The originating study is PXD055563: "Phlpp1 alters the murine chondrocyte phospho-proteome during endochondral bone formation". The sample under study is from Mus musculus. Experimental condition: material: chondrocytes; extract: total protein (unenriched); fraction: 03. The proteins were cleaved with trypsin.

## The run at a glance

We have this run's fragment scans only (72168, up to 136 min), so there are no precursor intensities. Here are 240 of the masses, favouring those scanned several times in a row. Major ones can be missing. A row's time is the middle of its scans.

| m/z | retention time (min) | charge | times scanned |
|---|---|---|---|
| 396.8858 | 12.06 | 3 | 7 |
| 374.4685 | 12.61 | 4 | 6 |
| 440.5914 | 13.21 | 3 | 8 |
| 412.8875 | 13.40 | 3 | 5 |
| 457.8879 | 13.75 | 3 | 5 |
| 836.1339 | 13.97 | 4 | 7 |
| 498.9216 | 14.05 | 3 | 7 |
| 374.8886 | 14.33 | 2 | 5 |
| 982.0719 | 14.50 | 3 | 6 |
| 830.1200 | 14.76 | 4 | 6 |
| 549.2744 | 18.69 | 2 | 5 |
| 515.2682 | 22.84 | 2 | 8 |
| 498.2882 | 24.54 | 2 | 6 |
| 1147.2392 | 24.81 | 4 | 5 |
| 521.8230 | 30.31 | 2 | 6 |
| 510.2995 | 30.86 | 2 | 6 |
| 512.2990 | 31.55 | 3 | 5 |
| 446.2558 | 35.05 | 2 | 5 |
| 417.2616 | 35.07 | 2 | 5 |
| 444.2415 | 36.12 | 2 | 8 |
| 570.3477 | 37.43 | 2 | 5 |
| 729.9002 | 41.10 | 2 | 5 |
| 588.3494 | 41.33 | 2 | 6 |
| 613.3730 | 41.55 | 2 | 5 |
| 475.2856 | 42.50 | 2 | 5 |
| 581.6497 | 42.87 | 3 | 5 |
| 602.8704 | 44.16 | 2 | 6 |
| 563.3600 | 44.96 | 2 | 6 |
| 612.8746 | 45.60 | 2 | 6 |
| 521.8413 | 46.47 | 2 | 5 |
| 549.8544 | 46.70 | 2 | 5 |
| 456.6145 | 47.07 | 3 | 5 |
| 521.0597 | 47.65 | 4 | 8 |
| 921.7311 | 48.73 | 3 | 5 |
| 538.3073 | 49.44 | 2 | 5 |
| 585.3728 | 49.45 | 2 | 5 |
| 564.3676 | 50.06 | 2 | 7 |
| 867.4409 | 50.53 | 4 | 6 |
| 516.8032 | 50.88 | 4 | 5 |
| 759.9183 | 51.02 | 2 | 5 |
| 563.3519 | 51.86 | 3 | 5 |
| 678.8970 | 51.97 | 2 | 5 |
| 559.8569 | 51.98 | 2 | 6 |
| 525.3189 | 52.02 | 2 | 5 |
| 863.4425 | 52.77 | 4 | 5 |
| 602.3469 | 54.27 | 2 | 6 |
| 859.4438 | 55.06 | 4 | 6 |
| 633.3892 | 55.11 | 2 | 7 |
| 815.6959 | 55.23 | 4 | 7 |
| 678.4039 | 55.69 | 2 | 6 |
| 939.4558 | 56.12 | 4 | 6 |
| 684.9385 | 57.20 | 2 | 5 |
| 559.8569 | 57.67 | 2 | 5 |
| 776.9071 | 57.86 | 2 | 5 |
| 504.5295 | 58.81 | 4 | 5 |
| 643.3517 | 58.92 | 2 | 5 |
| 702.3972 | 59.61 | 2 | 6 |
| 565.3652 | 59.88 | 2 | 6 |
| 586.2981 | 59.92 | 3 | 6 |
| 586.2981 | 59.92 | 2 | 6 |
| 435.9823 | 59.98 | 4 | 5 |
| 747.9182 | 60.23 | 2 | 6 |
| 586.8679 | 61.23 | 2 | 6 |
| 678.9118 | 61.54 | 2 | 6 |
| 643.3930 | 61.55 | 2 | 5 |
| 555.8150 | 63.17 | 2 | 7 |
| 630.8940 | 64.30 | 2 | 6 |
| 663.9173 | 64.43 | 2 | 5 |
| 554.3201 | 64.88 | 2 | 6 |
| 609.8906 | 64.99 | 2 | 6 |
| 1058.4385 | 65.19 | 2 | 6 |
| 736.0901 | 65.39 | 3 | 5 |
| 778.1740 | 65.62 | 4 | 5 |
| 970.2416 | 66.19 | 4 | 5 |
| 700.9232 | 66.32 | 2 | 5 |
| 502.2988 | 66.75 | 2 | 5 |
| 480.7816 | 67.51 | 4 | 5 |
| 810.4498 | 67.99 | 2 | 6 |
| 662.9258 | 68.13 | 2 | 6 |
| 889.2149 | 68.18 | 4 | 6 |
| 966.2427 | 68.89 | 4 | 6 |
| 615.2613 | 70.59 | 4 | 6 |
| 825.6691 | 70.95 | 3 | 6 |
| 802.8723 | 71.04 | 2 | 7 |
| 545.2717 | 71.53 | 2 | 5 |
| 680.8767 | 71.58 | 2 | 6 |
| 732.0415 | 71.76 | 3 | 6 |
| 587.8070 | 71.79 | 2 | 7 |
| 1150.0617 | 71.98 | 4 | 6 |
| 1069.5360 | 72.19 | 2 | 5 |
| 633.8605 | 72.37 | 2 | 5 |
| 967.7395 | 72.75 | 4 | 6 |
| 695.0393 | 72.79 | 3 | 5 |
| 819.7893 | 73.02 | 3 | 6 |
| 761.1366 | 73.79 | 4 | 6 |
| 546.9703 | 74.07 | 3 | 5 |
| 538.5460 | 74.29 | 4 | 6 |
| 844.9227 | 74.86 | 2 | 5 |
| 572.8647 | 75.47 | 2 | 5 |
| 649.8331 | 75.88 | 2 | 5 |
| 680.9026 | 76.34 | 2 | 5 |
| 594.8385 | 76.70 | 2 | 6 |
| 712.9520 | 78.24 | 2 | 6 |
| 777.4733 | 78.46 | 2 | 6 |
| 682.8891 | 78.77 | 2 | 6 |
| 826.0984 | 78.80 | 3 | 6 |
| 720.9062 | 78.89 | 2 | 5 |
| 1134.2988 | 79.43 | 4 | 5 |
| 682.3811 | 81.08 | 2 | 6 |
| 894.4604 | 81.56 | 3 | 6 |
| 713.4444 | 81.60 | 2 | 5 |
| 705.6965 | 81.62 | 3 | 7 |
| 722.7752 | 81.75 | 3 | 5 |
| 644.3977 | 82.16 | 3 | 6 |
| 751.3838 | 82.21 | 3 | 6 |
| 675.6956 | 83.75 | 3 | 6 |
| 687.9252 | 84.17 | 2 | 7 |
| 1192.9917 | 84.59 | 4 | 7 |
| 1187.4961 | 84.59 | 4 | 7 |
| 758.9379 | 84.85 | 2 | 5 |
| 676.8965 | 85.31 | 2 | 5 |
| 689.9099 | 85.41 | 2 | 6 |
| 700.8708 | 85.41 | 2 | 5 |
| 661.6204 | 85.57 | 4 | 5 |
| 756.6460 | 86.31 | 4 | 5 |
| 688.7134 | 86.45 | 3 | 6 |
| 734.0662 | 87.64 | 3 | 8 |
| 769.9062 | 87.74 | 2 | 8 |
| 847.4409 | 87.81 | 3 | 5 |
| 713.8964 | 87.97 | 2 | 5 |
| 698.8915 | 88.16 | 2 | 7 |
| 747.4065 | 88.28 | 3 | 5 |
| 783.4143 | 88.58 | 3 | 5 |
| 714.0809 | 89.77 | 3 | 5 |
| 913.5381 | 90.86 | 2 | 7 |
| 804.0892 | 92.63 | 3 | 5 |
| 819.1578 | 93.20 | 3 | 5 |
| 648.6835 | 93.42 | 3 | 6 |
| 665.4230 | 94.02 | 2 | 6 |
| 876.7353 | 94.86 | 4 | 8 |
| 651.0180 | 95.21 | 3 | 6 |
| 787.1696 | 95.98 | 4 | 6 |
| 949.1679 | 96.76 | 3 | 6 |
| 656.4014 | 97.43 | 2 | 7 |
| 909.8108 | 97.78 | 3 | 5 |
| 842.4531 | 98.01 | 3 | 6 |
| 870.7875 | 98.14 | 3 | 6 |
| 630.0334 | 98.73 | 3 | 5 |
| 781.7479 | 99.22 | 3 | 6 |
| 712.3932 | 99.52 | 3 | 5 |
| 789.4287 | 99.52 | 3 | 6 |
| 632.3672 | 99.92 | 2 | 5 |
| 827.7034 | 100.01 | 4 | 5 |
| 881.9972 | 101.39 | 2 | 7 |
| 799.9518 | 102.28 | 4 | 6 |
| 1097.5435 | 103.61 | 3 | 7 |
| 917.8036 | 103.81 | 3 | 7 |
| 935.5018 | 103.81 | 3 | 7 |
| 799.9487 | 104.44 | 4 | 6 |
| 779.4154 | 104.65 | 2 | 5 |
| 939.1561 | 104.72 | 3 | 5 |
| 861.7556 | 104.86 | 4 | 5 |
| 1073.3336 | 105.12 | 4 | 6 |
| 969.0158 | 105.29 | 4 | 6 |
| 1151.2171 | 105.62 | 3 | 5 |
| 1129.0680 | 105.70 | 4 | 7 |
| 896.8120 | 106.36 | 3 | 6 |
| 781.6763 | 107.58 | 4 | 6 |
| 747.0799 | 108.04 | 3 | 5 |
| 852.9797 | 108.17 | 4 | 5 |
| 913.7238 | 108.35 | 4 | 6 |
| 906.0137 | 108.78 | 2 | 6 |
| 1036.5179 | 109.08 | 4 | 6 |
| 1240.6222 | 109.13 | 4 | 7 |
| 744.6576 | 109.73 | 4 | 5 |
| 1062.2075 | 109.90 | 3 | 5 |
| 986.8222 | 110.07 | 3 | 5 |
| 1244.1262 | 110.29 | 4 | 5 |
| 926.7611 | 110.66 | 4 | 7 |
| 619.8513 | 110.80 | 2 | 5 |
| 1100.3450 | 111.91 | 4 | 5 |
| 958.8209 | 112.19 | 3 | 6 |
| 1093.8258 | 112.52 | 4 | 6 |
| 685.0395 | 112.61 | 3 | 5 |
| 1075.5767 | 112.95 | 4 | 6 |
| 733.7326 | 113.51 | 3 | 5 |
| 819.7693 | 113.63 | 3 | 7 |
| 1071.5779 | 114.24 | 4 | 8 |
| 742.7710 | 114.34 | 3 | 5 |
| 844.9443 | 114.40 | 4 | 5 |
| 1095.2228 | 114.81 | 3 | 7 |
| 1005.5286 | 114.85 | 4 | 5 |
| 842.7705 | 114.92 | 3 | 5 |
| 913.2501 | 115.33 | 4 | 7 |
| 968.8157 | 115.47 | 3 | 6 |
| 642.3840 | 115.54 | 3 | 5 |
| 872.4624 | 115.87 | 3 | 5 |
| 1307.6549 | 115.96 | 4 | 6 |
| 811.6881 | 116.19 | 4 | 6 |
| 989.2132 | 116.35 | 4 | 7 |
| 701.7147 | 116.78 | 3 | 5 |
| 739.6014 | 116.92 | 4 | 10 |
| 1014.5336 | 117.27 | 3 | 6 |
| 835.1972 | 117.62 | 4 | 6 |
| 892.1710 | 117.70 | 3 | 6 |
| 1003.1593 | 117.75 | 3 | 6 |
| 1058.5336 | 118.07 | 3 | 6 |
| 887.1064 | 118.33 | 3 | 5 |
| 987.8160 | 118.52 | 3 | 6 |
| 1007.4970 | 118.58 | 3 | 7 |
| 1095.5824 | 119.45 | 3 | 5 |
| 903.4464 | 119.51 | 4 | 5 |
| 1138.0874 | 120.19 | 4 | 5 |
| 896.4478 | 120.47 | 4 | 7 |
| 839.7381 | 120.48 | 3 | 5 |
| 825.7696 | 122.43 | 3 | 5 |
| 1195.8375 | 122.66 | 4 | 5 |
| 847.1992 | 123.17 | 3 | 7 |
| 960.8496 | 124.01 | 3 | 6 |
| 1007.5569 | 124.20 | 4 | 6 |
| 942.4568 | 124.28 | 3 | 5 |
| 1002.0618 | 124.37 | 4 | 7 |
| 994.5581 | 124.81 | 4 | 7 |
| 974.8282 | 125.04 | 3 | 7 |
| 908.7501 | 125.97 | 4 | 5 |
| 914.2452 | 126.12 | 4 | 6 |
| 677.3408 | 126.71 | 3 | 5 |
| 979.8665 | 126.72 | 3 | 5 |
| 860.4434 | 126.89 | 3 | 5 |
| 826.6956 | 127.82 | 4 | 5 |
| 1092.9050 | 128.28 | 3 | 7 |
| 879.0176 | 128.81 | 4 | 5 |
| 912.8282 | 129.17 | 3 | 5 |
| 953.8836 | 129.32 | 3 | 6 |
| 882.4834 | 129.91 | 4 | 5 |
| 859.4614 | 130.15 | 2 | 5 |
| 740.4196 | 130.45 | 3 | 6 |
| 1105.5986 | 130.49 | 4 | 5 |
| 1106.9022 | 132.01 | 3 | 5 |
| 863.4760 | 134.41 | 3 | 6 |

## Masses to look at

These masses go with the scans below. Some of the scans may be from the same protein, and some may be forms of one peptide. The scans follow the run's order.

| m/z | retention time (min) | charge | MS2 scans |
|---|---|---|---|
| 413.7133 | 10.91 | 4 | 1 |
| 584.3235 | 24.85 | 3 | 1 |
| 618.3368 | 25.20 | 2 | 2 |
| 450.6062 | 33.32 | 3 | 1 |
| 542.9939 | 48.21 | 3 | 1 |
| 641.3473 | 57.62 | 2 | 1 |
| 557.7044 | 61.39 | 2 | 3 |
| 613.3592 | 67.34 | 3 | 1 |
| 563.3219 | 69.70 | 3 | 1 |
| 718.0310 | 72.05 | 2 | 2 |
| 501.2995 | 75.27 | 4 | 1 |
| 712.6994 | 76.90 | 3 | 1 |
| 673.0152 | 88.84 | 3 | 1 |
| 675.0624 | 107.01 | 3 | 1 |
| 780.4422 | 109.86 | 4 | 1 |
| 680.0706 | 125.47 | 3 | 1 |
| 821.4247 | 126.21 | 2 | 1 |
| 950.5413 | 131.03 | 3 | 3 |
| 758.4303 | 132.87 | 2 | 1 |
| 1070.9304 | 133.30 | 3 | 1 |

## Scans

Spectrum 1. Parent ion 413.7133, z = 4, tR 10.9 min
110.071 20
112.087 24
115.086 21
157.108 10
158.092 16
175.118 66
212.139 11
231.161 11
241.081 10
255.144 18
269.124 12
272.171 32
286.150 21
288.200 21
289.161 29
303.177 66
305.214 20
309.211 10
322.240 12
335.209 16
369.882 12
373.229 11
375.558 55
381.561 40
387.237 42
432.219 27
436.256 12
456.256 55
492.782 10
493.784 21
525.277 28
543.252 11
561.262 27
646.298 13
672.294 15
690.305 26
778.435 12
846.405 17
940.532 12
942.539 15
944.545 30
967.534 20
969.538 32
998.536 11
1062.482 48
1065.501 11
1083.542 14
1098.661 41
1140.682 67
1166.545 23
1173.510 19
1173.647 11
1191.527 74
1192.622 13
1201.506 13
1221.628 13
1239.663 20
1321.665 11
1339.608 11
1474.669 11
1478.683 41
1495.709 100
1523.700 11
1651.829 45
Interpreted peaks: 112.087 -> imm. R-NH3 | 157.108 -> y1-H2O | 158.092 -> y1-NH3 | 175.118 -> y1 | 231.161 -> b1 2+ | 286.150 -> y2-NH3 | 303.177 -> y2 | 305.214 -> cleaved tag | 432.219 -> y3 | 543.252 -> y4-H2O | 561.262 -> y4 | 672.294 -> y5-H2O | 690.305 -> y5 | 846.405 -> y6 | 1062.482 -> y8 | 1173.510 -> y9-H2O | 1191.527 -> y9 | 1651.829 -> parent
Sequence: (tmtpro)-RESEREEEQR
Posterior probability: 0.99
From: Epidermal growth factor receptor substrate 15 (Eps15, P42567)

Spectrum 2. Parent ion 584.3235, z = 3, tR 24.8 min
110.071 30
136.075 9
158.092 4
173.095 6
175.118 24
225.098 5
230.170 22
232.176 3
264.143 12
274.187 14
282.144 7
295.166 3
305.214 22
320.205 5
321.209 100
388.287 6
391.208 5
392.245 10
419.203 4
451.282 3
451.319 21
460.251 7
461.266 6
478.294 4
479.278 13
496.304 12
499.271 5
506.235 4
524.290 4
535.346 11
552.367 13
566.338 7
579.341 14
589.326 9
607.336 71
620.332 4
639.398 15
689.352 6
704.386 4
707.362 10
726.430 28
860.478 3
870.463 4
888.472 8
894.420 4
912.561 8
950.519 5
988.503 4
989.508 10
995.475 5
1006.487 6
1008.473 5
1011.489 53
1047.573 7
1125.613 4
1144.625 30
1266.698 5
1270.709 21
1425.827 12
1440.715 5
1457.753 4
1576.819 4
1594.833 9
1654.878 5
Interpreted peaks: 110.071 -> imm. H | 282.144 -> int(PPS) | 305.214 -> cleaved tag | 320.205 -> y3 2+ | 392.245 -> b1 | 419.203 -> int(PPSH) | 451.282 -> a2 | 451.319 -> y1 | 461.266 -> b2-H2O | 479.278 -> b2 | 506.235 -> int(PPSHS) | 524.290 -> y7 2+ | 552.367 -> y2 | 579.341 -> a3 | 589.326 -> b3-H2O | 607.336 -> b3 | 639.398 -> y3 | 704.386 -> b4 | 726.430 -> y4 | 860.478 -> a6 | 870.463 -> b6-H2O | 888.472 -> b6 | 950.519 -> y6 | 1047.573 -> y7 | 1144.625 -> y8
Sequence: (tmtpro)-SSQPPSHSSTK(tmtpro)
Posterior probability: 0.99
From: Arf-GAP domain and FG repeat-containing protein 2 (Agfg2, Q80WC7)

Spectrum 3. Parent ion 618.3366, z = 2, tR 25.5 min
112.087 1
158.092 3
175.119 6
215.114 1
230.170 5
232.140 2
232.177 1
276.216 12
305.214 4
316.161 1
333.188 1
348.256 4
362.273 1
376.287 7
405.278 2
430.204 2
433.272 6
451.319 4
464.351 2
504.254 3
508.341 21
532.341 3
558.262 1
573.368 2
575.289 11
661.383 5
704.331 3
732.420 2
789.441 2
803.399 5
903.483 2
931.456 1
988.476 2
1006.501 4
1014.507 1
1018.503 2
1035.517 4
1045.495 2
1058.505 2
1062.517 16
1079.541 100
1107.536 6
Interpreted peaks: 112.087 -> imm. R-NH3 | 158.092 -> y1-NH3 | 175.119 -> y1 | 215.114 -> y2-NH3 | 232.140 -> y2 | 305.214 -> cleaved tag | 316.161 -> y3-NH3 | 333.188 -> y3 | 405.278 -> a1 | 430.204 -> y4-NH3 | 433.272 -> b1 | 504.254 -> y5 | 532.341 -> b2 | 558.262 -> y6-NH3 | 575.289 -> y6 | 661.383 -> b3 | 704.331 -> y7 | 732.420 -> b4 | 789.441 -> b5 | 803.399 -> y8 | 903.483 -> b6
Sequence: (tmtpro)-QVEAGNTGR
Posterior probability: 0.99
From: Epidermal growth factor receptor substrate 15 (Eps15, P42567)

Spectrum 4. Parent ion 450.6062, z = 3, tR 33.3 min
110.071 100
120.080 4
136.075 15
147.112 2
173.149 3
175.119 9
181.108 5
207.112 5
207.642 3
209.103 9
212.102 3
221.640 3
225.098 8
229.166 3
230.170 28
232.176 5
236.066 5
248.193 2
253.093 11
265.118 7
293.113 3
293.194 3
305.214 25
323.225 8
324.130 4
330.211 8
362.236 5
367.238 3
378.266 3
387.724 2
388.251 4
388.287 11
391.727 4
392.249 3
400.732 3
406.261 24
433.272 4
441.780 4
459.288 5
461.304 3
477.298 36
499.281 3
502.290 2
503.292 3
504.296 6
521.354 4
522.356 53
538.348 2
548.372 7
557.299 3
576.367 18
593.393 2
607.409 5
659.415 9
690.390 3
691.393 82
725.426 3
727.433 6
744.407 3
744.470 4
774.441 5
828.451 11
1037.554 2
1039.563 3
Interpreted peaks: 110.071 -> imm. H | 181.108 -> int(HA-CO) | 209.103 -> int(HA) | 225.098 -> int(DH-CO) | 253.093 -> int(DH) | 305.214 -> cleaved tag | 324.130 -> int(DHA) | 330.211 -> y3 2+ | 378.266 -> a1 | 387.724 -> y4 2+ | 406.261 -> b1 | 459.288 -> b2-H2O | 477.298 -> b2 | 522.356 -> y2 | 548.372 -> a3 | 576.367 -> b3 | 659.415 -> y3 | 691.393 -> b4 | 774.441 -> y4 | 828.451 -> b5
Sequence: (tmtpro)-TAVDHAK(tmtpro)
Posterior probability: 0.98
From: Large ribosomal subunit protein uL22m (Mrpl22, Q8BU88)

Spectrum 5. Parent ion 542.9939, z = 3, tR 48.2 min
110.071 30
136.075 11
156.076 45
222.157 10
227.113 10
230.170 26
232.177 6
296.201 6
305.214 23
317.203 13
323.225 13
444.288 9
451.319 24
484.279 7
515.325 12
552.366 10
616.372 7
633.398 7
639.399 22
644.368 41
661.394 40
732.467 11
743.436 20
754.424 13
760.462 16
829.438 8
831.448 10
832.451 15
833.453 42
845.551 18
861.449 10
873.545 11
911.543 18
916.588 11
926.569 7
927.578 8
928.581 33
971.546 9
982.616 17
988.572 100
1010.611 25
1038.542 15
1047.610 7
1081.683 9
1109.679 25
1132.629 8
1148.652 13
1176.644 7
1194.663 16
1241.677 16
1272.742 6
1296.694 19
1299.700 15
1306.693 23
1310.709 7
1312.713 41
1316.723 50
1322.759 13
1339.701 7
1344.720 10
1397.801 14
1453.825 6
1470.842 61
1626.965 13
Interpreted peaks: 305.214 -> cleaved tag | 451.319 -> y1 | 515.325 -> b2-NH3 | 552.366 -> y2 | 633.398 -> a3 | 639.399 -> y3 | 644.368 -> b3-NH3 | 661.394 -> b3 | 732.467 -> a4 | 743.436 -> b4-NH3 | 754.424 -> y4 | 760.462 -> b4 | 845.551 -> a5 | 873.545 -> b5 | 971.546 -> b6-NH3 | 988.572 -> b6 | 1148.652 -> y8-H2O | 1176.644 -> b8 | 1626.965 -> parent
Sequence: (tmtpro)-RAEVLDSTK(tmtpro)
Posterior probability: 0.99
From: Cytochrome b-c1 complex subunit Rieske, mitochondrial (Uqcrfs1, Q9CR68)

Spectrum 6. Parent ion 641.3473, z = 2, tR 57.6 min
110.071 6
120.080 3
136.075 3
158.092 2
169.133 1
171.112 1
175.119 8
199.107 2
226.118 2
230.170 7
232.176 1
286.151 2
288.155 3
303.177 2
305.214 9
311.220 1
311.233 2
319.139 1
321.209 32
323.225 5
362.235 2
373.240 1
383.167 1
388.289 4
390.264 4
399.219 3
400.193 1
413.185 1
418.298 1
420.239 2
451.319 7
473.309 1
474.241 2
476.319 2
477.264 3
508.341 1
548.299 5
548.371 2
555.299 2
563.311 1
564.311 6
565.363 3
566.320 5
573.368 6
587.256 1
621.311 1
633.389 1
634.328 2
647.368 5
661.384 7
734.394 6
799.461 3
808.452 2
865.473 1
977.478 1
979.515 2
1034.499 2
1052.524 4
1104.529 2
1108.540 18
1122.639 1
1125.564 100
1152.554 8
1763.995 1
Interpreted peaks: 120.080 -> imm. F | 158.092 -> y1-NH3 | 175.119 -> y1 | 286.151 -> y2-NH3 | 303.177 -> y2 | 305.214 -> cleaved tag | 362.235 -> b1 | 400.193 -> y3-NH3 | 474.241 -> y4 | 548.299 -> b3 | 621.311 -> y5 | 633.389 -> a4 | 661.384 -> b4 | 734.394 -> y6 | 808.452 -> b5 | 865.473 -> b6 | 979.515 -> b7
Sequence: (tmtpro)-GGELFGNQR
Posterior probability: 0.90
From: E3 ubiquitin-protein ligase Hakai (Cbll1, Q9JIY2)

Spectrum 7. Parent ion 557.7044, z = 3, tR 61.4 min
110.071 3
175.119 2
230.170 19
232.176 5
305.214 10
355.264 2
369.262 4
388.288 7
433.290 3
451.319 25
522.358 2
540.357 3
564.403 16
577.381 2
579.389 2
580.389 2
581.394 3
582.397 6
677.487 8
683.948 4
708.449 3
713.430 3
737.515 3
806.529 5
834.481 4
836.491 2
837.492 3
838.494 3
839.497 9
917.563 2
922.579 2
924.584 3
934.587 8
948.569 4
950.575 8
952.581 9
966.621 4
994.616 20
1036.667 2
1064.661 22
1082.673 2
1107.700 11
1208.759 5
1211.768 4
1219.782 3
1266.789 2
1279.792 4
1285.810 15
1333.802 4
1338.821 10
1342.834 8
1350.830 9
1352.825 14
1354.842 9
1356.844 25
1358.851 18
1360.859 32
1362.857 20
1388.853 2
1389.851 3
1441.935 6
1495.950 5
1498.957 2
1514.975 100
Interpreted peaks: 305.214 -> cleaved tag | 369.262 -> b1 2+ | 433.290 -> b3 2+ | 451.319 -> y1 | 564.403 -> y2 | 677.487 -> y3 | 737.515 -> b1 | 806.529 -> y4 | 917.563 -> y6-NH3 | 934.587 -> y6 | 966.621 -> a4 | 994.616 -> b4 | 1107.700 -> b5
Sequence: (tmtpro)-K(tmtpro)GAQ(deam)IIK(tmtpro)
Posterior probability: 0.99
From: Large ribosomal subunit protein uL22m (Mrpl22, Q8BU88)

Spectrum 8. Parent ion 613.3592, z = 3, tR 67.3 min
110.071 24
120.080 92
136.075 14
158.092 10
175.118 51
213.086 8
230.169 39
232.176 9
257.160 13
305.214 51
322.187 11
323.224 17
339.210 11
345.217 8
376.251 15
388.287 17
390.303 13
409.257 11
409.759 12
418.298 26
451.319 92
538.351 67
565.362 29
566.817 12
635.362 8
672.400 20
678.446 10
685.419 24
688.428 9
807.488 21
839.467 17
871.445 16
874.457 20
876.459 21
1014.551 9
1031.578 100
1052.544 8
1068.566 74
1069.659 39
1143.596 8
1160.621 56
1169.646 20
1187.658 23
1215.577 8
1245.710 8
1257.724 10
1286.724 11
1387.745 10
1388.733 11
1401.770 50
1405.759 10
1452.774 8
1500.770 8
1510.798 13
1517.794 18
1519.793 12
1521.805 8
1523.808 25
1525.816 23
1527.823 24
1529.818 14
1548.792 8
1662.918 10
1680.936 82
Interpreted peaks: 305.214 -> cleaved tag | 345.217 -> b3 2+ | 390.303 -> a1 | 418.298 -> b1 | 451.319 -> y1 | 565.362 -> y2 | 566.817 -> y7-NH3 2+ | 672.400 -> b3-NH3 | 678.446 -> y3 | 807.488 -> y4 | 1014.551 -> b6-NH3 | 1031.578 -> b6 | 1143.596 -> b7-NH3 | 1160.621 -> b7 | 1387.745 -> b9
Sequence: (tmtpro)-IRDLNDEINK(tmtpro)
Posterior probability: 0.99
From: Pre-mRNA-splicing factor ISY1 homolog (Isy1, Q69ZQ2)

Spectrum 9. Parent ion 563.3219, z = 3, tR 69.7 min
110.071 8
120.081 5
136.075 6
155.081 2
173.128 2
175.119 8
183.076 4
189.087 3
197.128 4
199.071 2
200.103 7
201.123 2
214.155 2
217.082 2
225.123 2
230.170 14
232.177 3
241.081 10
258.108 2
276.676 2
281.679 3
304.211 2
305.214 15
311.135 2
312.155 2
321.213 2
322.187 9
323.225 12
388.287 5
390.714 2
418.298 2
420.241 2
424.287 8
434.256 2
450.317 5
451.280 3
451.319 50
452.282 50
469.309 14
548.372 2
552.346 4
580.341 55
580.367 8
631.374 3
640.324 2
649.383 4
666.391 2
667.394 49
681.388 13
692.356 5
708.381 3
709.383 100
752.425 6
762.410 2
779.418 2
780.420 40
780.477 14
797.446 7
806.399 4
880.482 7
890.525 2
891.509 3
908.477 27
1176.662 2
Interpreted peaks: 120.081 -> imm. F | 173.128 -> int(LS-CO) | 189.087 -> int(SE-CO) | 199.071 -> int(SE-H2O) | 200.103 -> int(AQ) | 201.123 -> int(LS) | 217.082 -> int(SE) | 258.108 -> int(QE) | 281.679 -> y2-H2O 2+ | 305.214 -> cleaved tag | 424.287 -> a1 | 451.319 -> y1 | 452.282 -> b1 | 552.346 -> a2 | 580.341 -> b2 | 580.367 -> y2 | 649.383 -> y3-H2O | 667.394 -> y3 | 681.388 -> a3 | 692.356 -> b3-NH3 | 709.383 -> b3 | 752.425 -> a4 | 762.410 -> b4-H2O | 780.420 -> b4 | 780.477 -> y4 | 880.482 -> a5 | 890.525 -> y5-H2O | 891.509 -> y5-NH3 | 908.477 -> b5
Sequence: (tmtpro)-FQEAQLSEK(tmtpro)
Posterior probability: 0.99
From: Nuclear pore complex protein Nup155 (Nup155, Q99P88)

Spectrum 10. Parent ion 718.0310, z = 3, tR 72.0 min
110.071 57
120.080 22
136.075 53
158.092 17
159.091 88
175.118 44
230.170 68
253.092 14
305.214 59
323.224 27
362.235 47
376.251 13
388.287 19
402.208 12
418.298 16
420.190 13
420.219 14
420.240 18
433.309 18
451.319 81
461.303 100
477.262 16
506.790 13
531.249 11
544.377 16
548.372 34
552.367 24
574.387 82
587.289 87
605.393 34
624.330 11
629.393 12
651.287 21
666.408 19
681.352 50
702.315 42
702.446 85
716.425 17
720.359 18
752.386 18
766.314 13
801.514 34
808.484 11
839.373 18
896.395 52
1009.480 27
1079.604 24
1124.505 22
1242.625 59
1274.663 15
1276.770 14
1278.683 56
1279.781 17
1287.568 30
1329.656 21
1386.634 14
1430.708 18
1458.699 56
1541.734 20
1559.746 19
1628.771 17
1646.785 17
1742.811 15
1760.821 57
Interpreted peaks: 110.071 -> imm. H | 136.075 -> imm. Y | 158.092 -> y1-NH3 | 175.118 -> y1 | 305.214 -> cleaved tag | 362.235 -> b1 | 402.208 -> y4-CH4SO | 433.309 -> a2 | 461.303 -> b2 | 574.387 -> b3 | 587.289 -> y6-CH4SO | 651.287 -> y6 | 702.315 -> y7-CH4SO | 702.446 -> b4 | 766.314 -> y7 | 801.514 -> b5 | 839.373 -> y8-CH4SO | 896.395 -> y9-CH4SO | 1009.480 -> y10-CH4SO | 1079.604 -> b7 | 1124.505 -> y11-CH4SO | 1287.568 -> y12-CH4SO | 1386.634 -> y13-CH4SO
Sequence: (tmtpro)-GVIQVYDLGHDGQGM(ox)SR
Posterior probability: 0.99
From: Nuclear pore complex protein Nup155 (Nup155, Q99P88)

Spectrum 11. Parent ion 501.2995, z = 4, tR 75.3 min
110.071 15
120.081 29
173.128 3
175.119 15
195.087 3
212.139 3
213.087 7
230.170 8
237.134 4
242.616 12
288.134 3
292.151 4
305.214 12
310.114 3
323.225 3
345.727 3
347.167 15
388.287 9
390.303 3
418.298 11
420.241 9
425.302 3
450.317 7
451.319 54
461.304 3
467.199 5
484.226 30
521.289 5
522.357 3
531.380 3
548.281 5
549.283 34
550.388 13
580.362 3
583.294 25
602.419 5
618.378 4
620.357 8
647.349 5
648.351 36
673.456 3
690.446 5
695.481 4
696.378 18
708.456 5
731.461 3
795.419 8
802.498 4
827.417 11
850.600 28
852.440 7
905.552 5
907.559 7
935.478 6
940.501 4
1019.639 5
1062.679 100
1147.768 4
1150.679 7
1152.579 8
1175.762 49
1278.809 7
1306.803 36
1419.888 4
Interpreted peaks: 110.071 -> imm. H | 175.119 -> y1 | 195.087 -> int(HG) | 213.087 -> int(PD) | 237.134 -> int(VH) | 242.616 -> y4 2+ | 292.151 -> y5 2+ | 305.214 -> cleaved tag | 310.114 -> int(HGD) | 347.167 -> y3 | 390.303 -> a1 | 418.298 -> b1 | 467.199 -> y4-NH3 | 484.226 -> y4 | 583.294 -> y5 | 696.378 -> y6 | 827.417 -> y7 | 850.600 -> b2 | 940.501 -> y8 | 1062.679 -> b4 | 1147.768 -> a5 | 1152.579 -> y10 | 1175.762 -> b5 | 1278.809 -> a6 | 1306.803 -> b6 | 1419.888 -> b7
Sequence: (tmtpro)-LK(tmtpro)PDIMIVHGDR
Posterior probability: 0.99
From: Bifunctional UDP-N-acetylglucosamine 2-epimerase/N-acetylmannosamine kinase (Gne, Q91WG8)
Probably mixed in: (tmtpro)-DEVFGTVK(tmtpro), 3+, precursor 501.63. Ions: 451.319 -> y1 | 549.283 -> b2 | 550.388 -> y2 | 648.351 -> b3 | 708.456 -> y4 | 795.419 -> b4 | 852.440 -> b5

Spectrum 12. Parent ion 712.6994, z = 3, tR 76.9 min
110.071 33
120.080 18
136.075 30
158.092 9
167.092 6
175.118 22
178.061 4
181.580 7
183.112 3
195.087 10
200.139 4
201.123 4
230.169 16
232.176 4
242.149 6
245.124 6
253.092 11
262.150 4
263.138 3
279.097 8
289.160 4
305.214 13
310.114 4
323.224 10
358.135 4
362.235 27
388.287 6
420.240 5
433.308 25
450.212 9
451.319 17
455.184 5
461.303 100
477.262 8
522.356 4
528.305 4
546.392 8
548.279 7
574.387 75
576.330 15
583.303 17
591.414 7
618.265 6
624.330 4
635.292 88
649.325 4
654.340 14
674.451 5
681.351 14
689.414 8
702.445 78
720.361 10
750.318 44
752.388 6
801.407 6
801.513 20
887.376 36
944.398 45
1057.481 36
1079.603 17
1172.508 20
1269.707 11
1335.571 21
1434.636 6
Against scan 10, the neutral mass is about 15.99 Da lighter. The peaks in common include that scan's b1, b2, b3, b4, b5, b7 and y1. Moved by the same mass: that scan's y6 to 635.292, y7 to 750.318.
Interpreted peaks: 110.071 -> imm. H | 136.075 -> imm. Y | 158.092 -> y1-NH3 | 167.092 -> int(GH-CO) | 175.118 -> y1 | 195.087 -> int(GH) | 242.149 -> int(IQ) | 245.124 -> y2-NH3 | 253.092 -> int(HD) | 262.150 -> y2 | 263.138 -> int(VY) | 279.097 -> int(YD) | 305.214 -> cleaved tag | 310.114 -> int(GHD) | 358.135 -> int(DGQG) | 362.235 -> b1 | 433.308 -> a2 | 450.212 -> y4 | 461.303 -> b2 | 546.392 -> a3 | 574.387 -> b3 | 618.265 -> y6-NH3 | 635.292 -> y6 | 674.451 -> a4 | 702.445 -> b4 | 750.318 -> y7 | 801.513 -> b5 | 887.376 -> y8 | 944.398 -> y9 | 1057.481 -> y10 | 1079.603 -> b7 | 1172.508 -> y11 | 1335.571 -> y12 | 1434.636 -> y13
Sequence: (tmtpro)-GVIQVYDLGHDGQGMSR
Posterior probability: 0.99
From: Nuclear pore complex protein Nup155 (Nup155, Q99P88)

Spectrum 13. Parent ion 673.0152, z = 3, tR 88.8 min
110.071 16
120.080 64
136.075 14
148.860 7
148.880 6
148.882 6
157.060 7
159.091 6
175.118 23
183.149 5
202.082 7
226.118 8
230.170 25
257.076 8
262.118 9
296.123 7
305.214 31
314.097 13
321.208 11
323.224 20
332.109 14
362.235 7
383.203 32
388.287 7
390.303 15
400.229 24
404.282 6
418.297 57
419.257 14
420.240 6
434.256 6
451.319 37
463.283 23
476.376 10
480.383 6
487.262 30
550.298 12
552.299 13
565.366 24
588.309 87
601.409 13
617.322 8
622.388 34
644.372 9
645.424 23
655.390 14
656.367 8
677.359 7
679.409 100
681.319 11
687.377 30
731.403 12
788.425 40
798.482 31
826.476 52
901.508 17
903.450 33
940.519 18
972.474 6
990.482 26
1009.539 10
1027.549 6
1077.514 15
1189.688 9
Interpreted peaks: 120.080 -> imm. F | 175.118 -> y1 | 202.082 -> int(NS) | 226.118 -> int(PQ) | 262.118 -> int(FN) | 305.214 -> cleaved tag | 383.203 -> y3-NH3 | 390.303 -> a1 | 400.229 -> y3 | 418.297 -> b1 | 487.262 -> y4 | 565.366 -> b2 | 588.309 -> y5 | 622.388 -> b3 | 679.409 -> b4 | 687.377 -> y6 | 788.425 -> y7 | 798.482 -> a5 | 826.476 -> b5 | 903.450 -> y8 | 940.519 -> b6 | 972.474 -> y9-H2O | 990.482 -> y9 | 1009.539 -> b7-H2O | 1027.549 -> b7 | 1077.514 -> y10
Sequence: (tmtpro)-LFGGFNSSDTVTSPQR
Posterior probability: 0.99
From: Proto-oncogene tyrosine-protein kinase Src (Src, P05480)

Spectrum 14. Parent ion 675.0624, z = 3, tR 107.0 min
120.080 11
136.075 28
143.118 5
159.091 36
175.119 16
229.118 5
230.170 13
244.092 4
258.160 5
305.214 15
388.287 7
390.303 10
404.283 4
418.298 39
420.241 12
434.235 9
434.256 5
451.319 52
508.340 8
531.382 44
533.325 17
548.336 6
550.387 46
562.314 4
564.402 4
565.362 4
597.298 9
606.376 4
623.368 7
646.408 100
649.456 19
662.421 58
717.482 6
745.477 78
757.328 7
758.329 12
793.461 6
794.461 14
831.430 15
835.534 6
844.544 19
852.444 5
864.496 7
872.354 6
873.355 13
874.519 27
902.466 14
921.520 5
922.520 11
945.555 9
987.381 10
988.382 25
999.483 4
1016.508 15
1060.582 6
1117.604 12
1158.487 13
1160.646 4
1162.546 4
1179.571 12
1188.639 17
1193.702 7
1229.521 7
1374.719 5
Interpreted peaks: 159.091 -> imm. W | 229.118 -> int(VE) | 244.092 -> int(ADG) | 305.214 -> cleaved tag | 420.241 -> b1 | 451.319 -> y1 | 533.325 -> b2 | 550.387 -> y2 | 646.408 -> b3 | 649.456 -> y3 | 717.482 -> a4 | 745.477 -> b4 | 793.461 -> y12-H2O 2+ | 835.534 -> y4 | 874.519 -> b5 | 945.555 -> b6 | 1060.582 -> b7 | 1117.604 -> b8 | 1160.646 -> a9 | 1188.639 -> b9 | 1374.719 -> b10
Sequence: (tmtpro)-DILVEADGAWVVK(tmtpro)
Posterior probability: 0.99
From: Serine/threonine-protein kinase 38-like (Stk38l, Q7TSE6)
Probably mixed in: (tmtpro)-LLMMAGIDDC(cam)YTSAR, 3+, precursor 674.33. Ions: 175.119 -> y1 | 434.235 -> y4 | 531.382 -> b2 | 597.298 -> y5 | 662.421 -> b3 | 757.328 -> y6 | 864.496 -> b5 | 872.354 -> y7 | 921.520 -> b6 | 987.381 -> y8

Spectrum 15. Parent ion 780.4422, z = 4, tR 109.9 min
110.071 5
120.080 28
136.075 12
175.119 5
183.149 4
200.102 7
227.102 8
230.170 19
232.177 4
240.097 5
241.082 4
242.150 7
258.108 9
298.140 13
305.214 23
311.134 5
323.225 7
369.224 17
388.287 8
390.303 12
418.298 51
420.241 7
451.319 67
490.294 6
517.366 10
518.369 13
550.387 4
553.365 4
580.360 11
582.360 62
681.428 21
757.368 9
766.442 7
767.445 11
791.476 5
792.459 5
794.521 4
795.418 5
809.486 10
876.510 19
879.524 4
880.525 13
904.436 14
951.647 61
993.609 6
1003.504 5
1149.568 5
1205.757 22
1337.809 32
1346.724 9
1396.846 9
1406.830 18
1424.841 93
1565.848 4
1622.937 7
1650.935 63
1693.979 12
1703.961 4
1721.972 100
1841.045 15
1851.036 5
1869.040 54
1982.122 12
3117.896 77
Interpreted peaks: 120.080 -> imm. F | 200.102 -> int(AQ) | 227.102 -> int(PE) | 240.097 -> int(QE-H2O) | 242.150 -> int(LQ) | 258.108 -> int(QE) | 298.140 -> int(PEA) | 305.214 -> cleaved tag | 451.319 -> y1 | 553.365 -> b5 2+ | 582.360 -> y2 | 681.428 -> y3 | 791.476 -> y4-H2O | 792.459 -> y4-NH3 | 809.486 -> y4 | 880.525 -> y5 | 951.647 -> b3 | 1337.809 -> b7 | 1396.846 -> a8 | 1406.830 -> b8-H2O | 1424.841 -> b8 | 1622.937 -> a10 | 1650.935 -> b10 | 1693.979 -> a11 | 1703.961 -> b11-H2O | 1721.972 -> b11 | 1841.045 -> a12 | 1851.036 -> b12-H2O | 1869.040 -> b12 | 1982.122 -> b13
Sequence: (tmtpro)-TLK(tmtpro)PGTMSPEAFLQEAQVMK(tmtpro)
Posterior probability: 0.99
From: Proto-oncogene tyrosine-protein kinase Src (Src, P05480)

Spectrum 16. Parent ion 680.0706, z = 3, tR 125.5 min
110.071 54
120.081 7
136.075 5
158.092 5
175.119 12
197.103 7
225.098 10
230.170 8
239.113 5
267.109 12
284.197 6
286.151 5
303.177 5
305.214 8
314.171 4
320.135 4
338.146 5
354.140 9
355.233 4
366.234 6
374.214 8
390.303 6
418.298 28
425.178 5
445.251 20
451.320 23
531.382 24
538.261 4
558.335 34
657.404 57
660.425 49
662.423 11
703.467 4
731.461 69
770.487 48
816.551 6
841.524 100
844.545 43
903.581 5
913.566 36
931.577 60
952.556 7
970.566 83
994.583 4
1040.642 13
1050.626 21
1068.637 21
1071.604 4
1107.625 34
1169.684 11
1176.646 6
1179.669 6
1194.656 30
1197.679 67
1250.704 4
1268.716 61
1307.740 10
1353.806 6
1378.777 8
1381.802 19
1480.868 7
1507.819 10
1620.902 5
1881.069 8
Interpreted peaks: 110.071 -> imm. H | 120.081 -> imm. F | 158.092 -> y1-NH3 | 175.119 -> y1 | 305.214 -> cleaved tag | 314.171 -> int(LQ(deam)A) | 390.303 -> a1 | 418.298 -> b1 | 531.382 -> b2 | 660.425 -> b3 | 703.467 -> a4 | 731.461 -> b4 | 816.551 -> a5 | 844.545 -> b5 | 903.581 -> a6 | 913.566 -> b6-H2O | 931.577 -> b6 | 1107.625 -> y9 | 1176.646 -> y10-H2O | 1194.656 -> y10 | 1307.740 -> y11 | 1378.777 -> y12 | 1507.819 -> y13 | 1620.902 -> y14
Sequence: (tmtpro)-LLQ(deam)AISPFLEPHLVR
Posterior probability: 0.35
Lower-ranked matches: (tmtpro)-LLQ(deam)IASPFLEPHLVR - 0.20

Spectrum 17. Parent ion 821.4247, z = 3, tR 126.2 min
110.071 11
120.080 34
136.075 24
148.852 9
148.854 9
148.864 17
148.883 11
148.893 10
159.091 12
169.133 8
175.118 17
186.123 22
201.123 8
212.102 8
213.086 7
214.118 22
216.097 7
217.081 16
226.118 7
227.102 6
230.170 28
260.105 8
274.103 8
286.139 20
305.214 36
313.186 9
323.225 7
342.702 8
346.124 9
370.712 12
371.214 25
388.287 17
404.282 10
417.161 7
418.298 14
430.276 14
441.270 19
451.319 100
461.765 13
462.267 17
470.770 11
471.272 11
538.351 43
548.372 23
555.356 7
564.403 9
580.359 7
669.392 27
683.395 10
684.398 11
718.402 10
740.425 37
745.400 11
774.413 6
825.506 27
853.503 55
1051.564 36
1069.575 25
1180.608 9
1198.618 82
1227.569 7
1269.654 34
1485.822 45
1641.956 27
Interpreted peaks: 120.080 -> imm. F | 186.123 -> a2 | 214.118 -> b2 | 274.103 -> int(SAD) | 286.139 -> int(ADV) | 305.214 -> cleaved tag | 313.186 -> b3 | 451.319 -> y1 | 538.351 -> y2 | 669.392 -> y3 | 740.425 -> y4 | 774.413 -> b7
Sequence: NVVSQFVSSMSASADVLAMSK(tmtpro)
Posterior probability: 0.90
From: Cytochrome b-c1 complex subunit Rieske, mitochondrial (Uqcrfs1, Q9CR68)

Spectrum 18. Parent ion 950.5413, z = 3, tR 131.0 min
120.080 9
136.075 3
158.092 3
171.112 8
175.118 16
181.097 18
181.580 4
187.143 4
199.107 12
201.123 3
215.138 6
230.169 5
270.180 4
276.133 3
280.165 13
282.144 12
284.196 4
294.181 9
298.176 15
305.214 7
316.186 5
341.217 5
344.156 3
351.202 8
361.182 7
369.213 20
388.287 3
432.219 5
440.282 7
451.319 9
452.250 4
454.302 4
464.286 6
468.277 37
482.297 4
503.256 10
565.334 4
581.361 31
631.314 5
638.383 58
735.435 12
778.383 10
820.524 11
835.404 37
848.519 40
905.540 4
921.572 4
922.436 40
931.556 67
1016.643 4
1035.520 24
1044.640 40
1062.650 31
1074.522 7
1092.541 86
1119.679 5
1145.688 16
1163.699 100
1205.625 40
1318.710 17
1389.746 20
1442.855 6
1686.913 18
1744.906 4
Interpreted peaks: 120.080 -> imm. F | 136.075 -> imm. Y | 158.092 -> y1-NH3 | 171.112 -> int(IG) | 175.118 -> y1 | 181.097 -> y3 2+ | 187.143 -> int(LT-CO) | 199.107 -> int(TP) | 201.123 -> int(TV) | 215.138 -> int(LT) | 276.133 -> int(FQ) | 280.165 -> int(PTV-H2O) | 284.196 -> int(VAL) | 298.176 -> int(PTV) | 305.214 -> cleaved tag | 316.186 -> int(TIT) | 344.156 -> y3-NH3 | 361.182 -> y3 | 369.213 -> int(GPLT) | 432.219 -> y4 | 440.282 -> a1 | 468.277 -> b1 | 482.297 -> int(PTVAL) | 503.256 -> y5 | 581.361 -> b2 | 631.314 -> y6 | 638.383 -> b3 | 735.435 -> b4 | 778.383 -> y7 | 820.524 -> a5 | 835.404 -> y8 | 848.519 -> b5 | 922.436 -> y9 | 931.556 -> b6-H2O | 1035.520 -> y10 | 1044.640 -> b7-H2O | 1062.650 -> b7 | 1074.522 -> y11-H2O | 1092.541 -> y11 | 1145.688 -> b8-H2O | 1163.699 -> b8 | 1205.625 -> y12 | 1318.710 -> y13 | 1389.746 -> y14 | 1442.855 -> b11-H2O | 1686.913 -> y17
Sequence: (tmtpro)-YIGPLTITPTVALIGLSGFQAAGER
Posterior probability: 0.99
From: Solute carrier family 23 member 2 (Slc23a2, Q9EPR4)

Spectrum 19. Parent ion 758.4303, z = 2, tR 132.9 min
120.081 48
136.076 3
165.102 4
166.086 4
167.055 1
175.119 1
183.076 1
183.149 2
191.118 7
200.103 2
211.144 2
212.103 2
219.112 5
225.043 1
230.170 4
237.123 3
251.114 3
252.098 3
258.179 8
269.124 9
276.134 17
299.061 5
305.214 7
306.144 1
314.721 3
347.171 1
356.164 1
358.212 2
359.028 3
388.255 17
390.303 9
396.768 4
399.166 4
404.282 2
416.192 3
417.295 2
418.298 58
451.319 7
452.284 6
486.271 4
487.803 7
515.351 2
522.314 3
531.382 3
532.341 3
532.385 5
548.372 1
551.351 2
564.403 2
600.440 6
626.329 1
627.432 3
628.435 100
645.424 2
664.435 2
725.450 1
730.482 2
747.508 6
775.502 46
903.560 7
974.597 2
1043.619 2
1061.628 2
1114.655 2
Interpreted peaks: 120.081 -> imm. F | 166.086 -> y1 | 183.149 -> int(PL-CO) | 200.103 -> int(QA) | 211.144 -> int(PL) | 219.112 -> y2-H2O | 237.123 -> y2 | 276.134 -> int(FQ) | 305.214 -> cleaved tag | 306.144 -> int(SAF) | 347.171 -> int(FQA) | 358.212 -> int(PLF) | 390.303 -> a1 | 418.298 -> b1 | 486.271 -> int(PLFQ) | 515.351 -> b2 | 600.440 -> a3 | 628.435 -> b3 | 747.508 -> a4 | 775.502 -> b4 | 903.560 -> b5 | 974.597 -> b6 | 1043.619 -> b7-H2O | 1061.628 -> b7 | 1114.655 -> b8-H2O
Sequence: (tmtpro)-LPLFQASAFAF
Posterior probability: 0.99
From: Solute carrier family 23 member 2 (Slc23a2, Q9EPR4) (or a close relative)

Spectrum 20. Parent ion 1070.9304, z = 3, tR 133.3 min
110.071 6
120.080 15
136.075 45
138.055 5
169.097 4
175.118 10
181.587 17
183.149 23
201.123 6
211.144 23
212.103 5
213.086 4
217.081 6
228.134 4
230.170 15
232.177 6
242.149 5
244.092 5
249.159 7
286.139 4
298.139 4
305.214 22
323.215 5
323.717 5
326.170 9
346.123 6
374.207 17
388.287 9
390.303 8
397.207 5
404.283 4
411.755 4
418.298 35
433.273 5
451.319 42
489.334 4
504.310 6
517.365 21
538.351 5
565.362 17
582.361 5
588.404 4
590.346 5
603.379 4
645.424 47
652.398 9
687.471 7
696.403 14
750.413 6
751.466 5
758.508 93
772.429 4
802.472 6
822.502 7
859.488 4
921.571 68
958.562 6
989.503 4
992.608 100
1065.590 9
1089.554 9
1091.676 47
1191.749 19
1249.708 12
Interpreted peaks: 136.075 -> imm. Y | 183.149 -> int(PI-CO) | 201.123 -> int(VT) | 211.144 -> int(PI) | 217.081 -> int(SE) | 228.134 -> int(VQ) | 242.149 -> int(QL) | 305.214 -> cleaved tag | 346.123 -> int(SEE) | 374.207 -> int(PIY) | 390.303 -> a1 | 418.298 -> b1 | 451.319 -> y1 | 517.365 -> b2 | 565.362 -> y2 | 645.424 -> b3 | 696.403 -> y3 | 758.508 -> b4 | 921.571 -> b5 | 992.608 -> b6 | 1089.554 -> y6 | 1091.676 -> b7
Sequence: (tmtpro)-LVQLYAVVSEEPIYIVTEYMNK(tmtpro) isolated at M+1
Posterior probability: 0.99
From: Proto-oncogene tyrosine-protein kinase Src (Src, P05480)

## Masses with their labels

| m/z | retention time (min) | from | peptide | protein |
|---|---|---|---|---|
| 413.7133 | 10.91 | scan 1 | (tmtpro)-RESEREEEQR | Eps15 |
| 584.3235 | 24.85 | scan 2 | (tmtpro)-SSQPPSHSSTK(tmtpro) | Agfg2 |
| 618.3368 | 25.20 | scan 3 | (tmtpro)-QVEAGNTGR | Eps15 |
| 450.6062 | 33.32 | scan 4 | (tmtpro)-TAVDHAK(tmtpro) | Mrpl22 |
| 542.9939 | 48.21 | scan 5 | (tmtpro)-RAEVLDSTK(tmtpro) | Uqcrfs1 |
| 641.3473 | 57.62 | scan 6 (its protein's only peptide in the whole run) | (tmtpro)-GGELFGNQR | Cbll1 (rests on one peptide) |
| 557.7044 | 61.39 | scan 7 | (tmtpro)-K(tmtpro)GAQ(deam)IIK(tmtpro) | Mrpl22 |
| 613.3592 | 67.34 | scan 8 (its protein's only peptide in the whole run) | (tmtpro)-IRDLNDEINK(tmtpro) | Isy1 (rests on one peptide) |
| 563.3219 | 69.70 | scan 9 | (tmtpro)-FQEAQLSEK(tmtpro) | Nup155 |
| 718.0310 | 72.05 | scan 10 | (tmtpro)-GVIQVYDLGHDGQGM(ox)SR | Nup155 |
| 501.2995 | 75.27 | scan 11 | (tmtpro)-LK(tmtpro)PDIMIVHGDR | Gne |
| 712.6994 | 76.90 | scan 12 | (tmtpro)-GVIQVYDLGHDGQGMSR | Nup155 |
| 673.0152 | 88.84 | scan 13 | (tmtpro)-LFGGFNSSDTVTSPQR | Src |
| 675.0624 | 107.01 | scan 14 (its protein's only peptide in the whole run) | (tmtpro)-DILVEADGAWVVK(tmtpro) | Stk38l (rests on one peptide) |
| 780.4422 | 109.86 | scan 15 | (tmtpro)-TLK(tmtpro)PGTMSPEAFLQEAQVMK(tmtpro) | Src |
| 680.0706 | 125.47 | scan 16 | (tmtpro)-LLQ(deam)AISPFLEPHLVR (only a guess) | - |
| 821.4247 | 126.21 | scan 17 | NVVSQFVSSMSASADVLAMSK(tmtpro) | Uqcrfs1 |
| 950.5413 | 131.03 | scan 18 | (tmtpro)-YIGPLTITPTVALIGLSGFQAAGER | Slc23a2 |
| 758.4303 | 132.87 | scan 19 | (tmtpro)-LPLFQASAFAF | Slc23a2 (or a close relative) |
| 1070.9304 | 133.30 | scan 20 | (tmtpro)-LVQLYAVVSEEPIYIVTEYMNK(tmtpro) isolated at M+1 | Src |

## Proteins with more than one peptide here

- Scans 1 and 3: 2 peptides of Epidermal growth factor receptor substrate 15 (Eps15, P42567). These scans cover residues 25-33 and 862-871 of its 897 residues.
- Scans 4 and 7: 2 peptides of Large ribosomal subunit protein uL22m (Mrpl22, Q8BU88). These scans cover residues 106-112 and 185-191 of its 206 residues.
- Scans 5 and 17: 2 peptides of Cytochrome b-c1 complex subunit Rieske, mitochondrial (Uqcrfs1, Q9CR68). These scans cover residues 93-101 and 131-151 of its 274 residues.
- Scans 9, 10 and 12: 2 peptides of Nuclear pore complex protein Nup155 (Nup155, Q99P88). These scans cover residues 298-314 and 767-775 of its 1391 residues.
- Scans 13, 15 and 20: 3 peptides of Proto-oncogene tyrosine-protein kinase Src (Src, P05480). These scans cover residues 62-77, 298-317 and 324-345 of its 535 residues.
- Scans 18 and 19: 2 peptides of Solute carrier family 23 member 2 (Slc23a2, Q9EPR4). These scans cover residues 162-172 and 239-263 of its 648 residues. 1 of the peptides could also come from a close relative.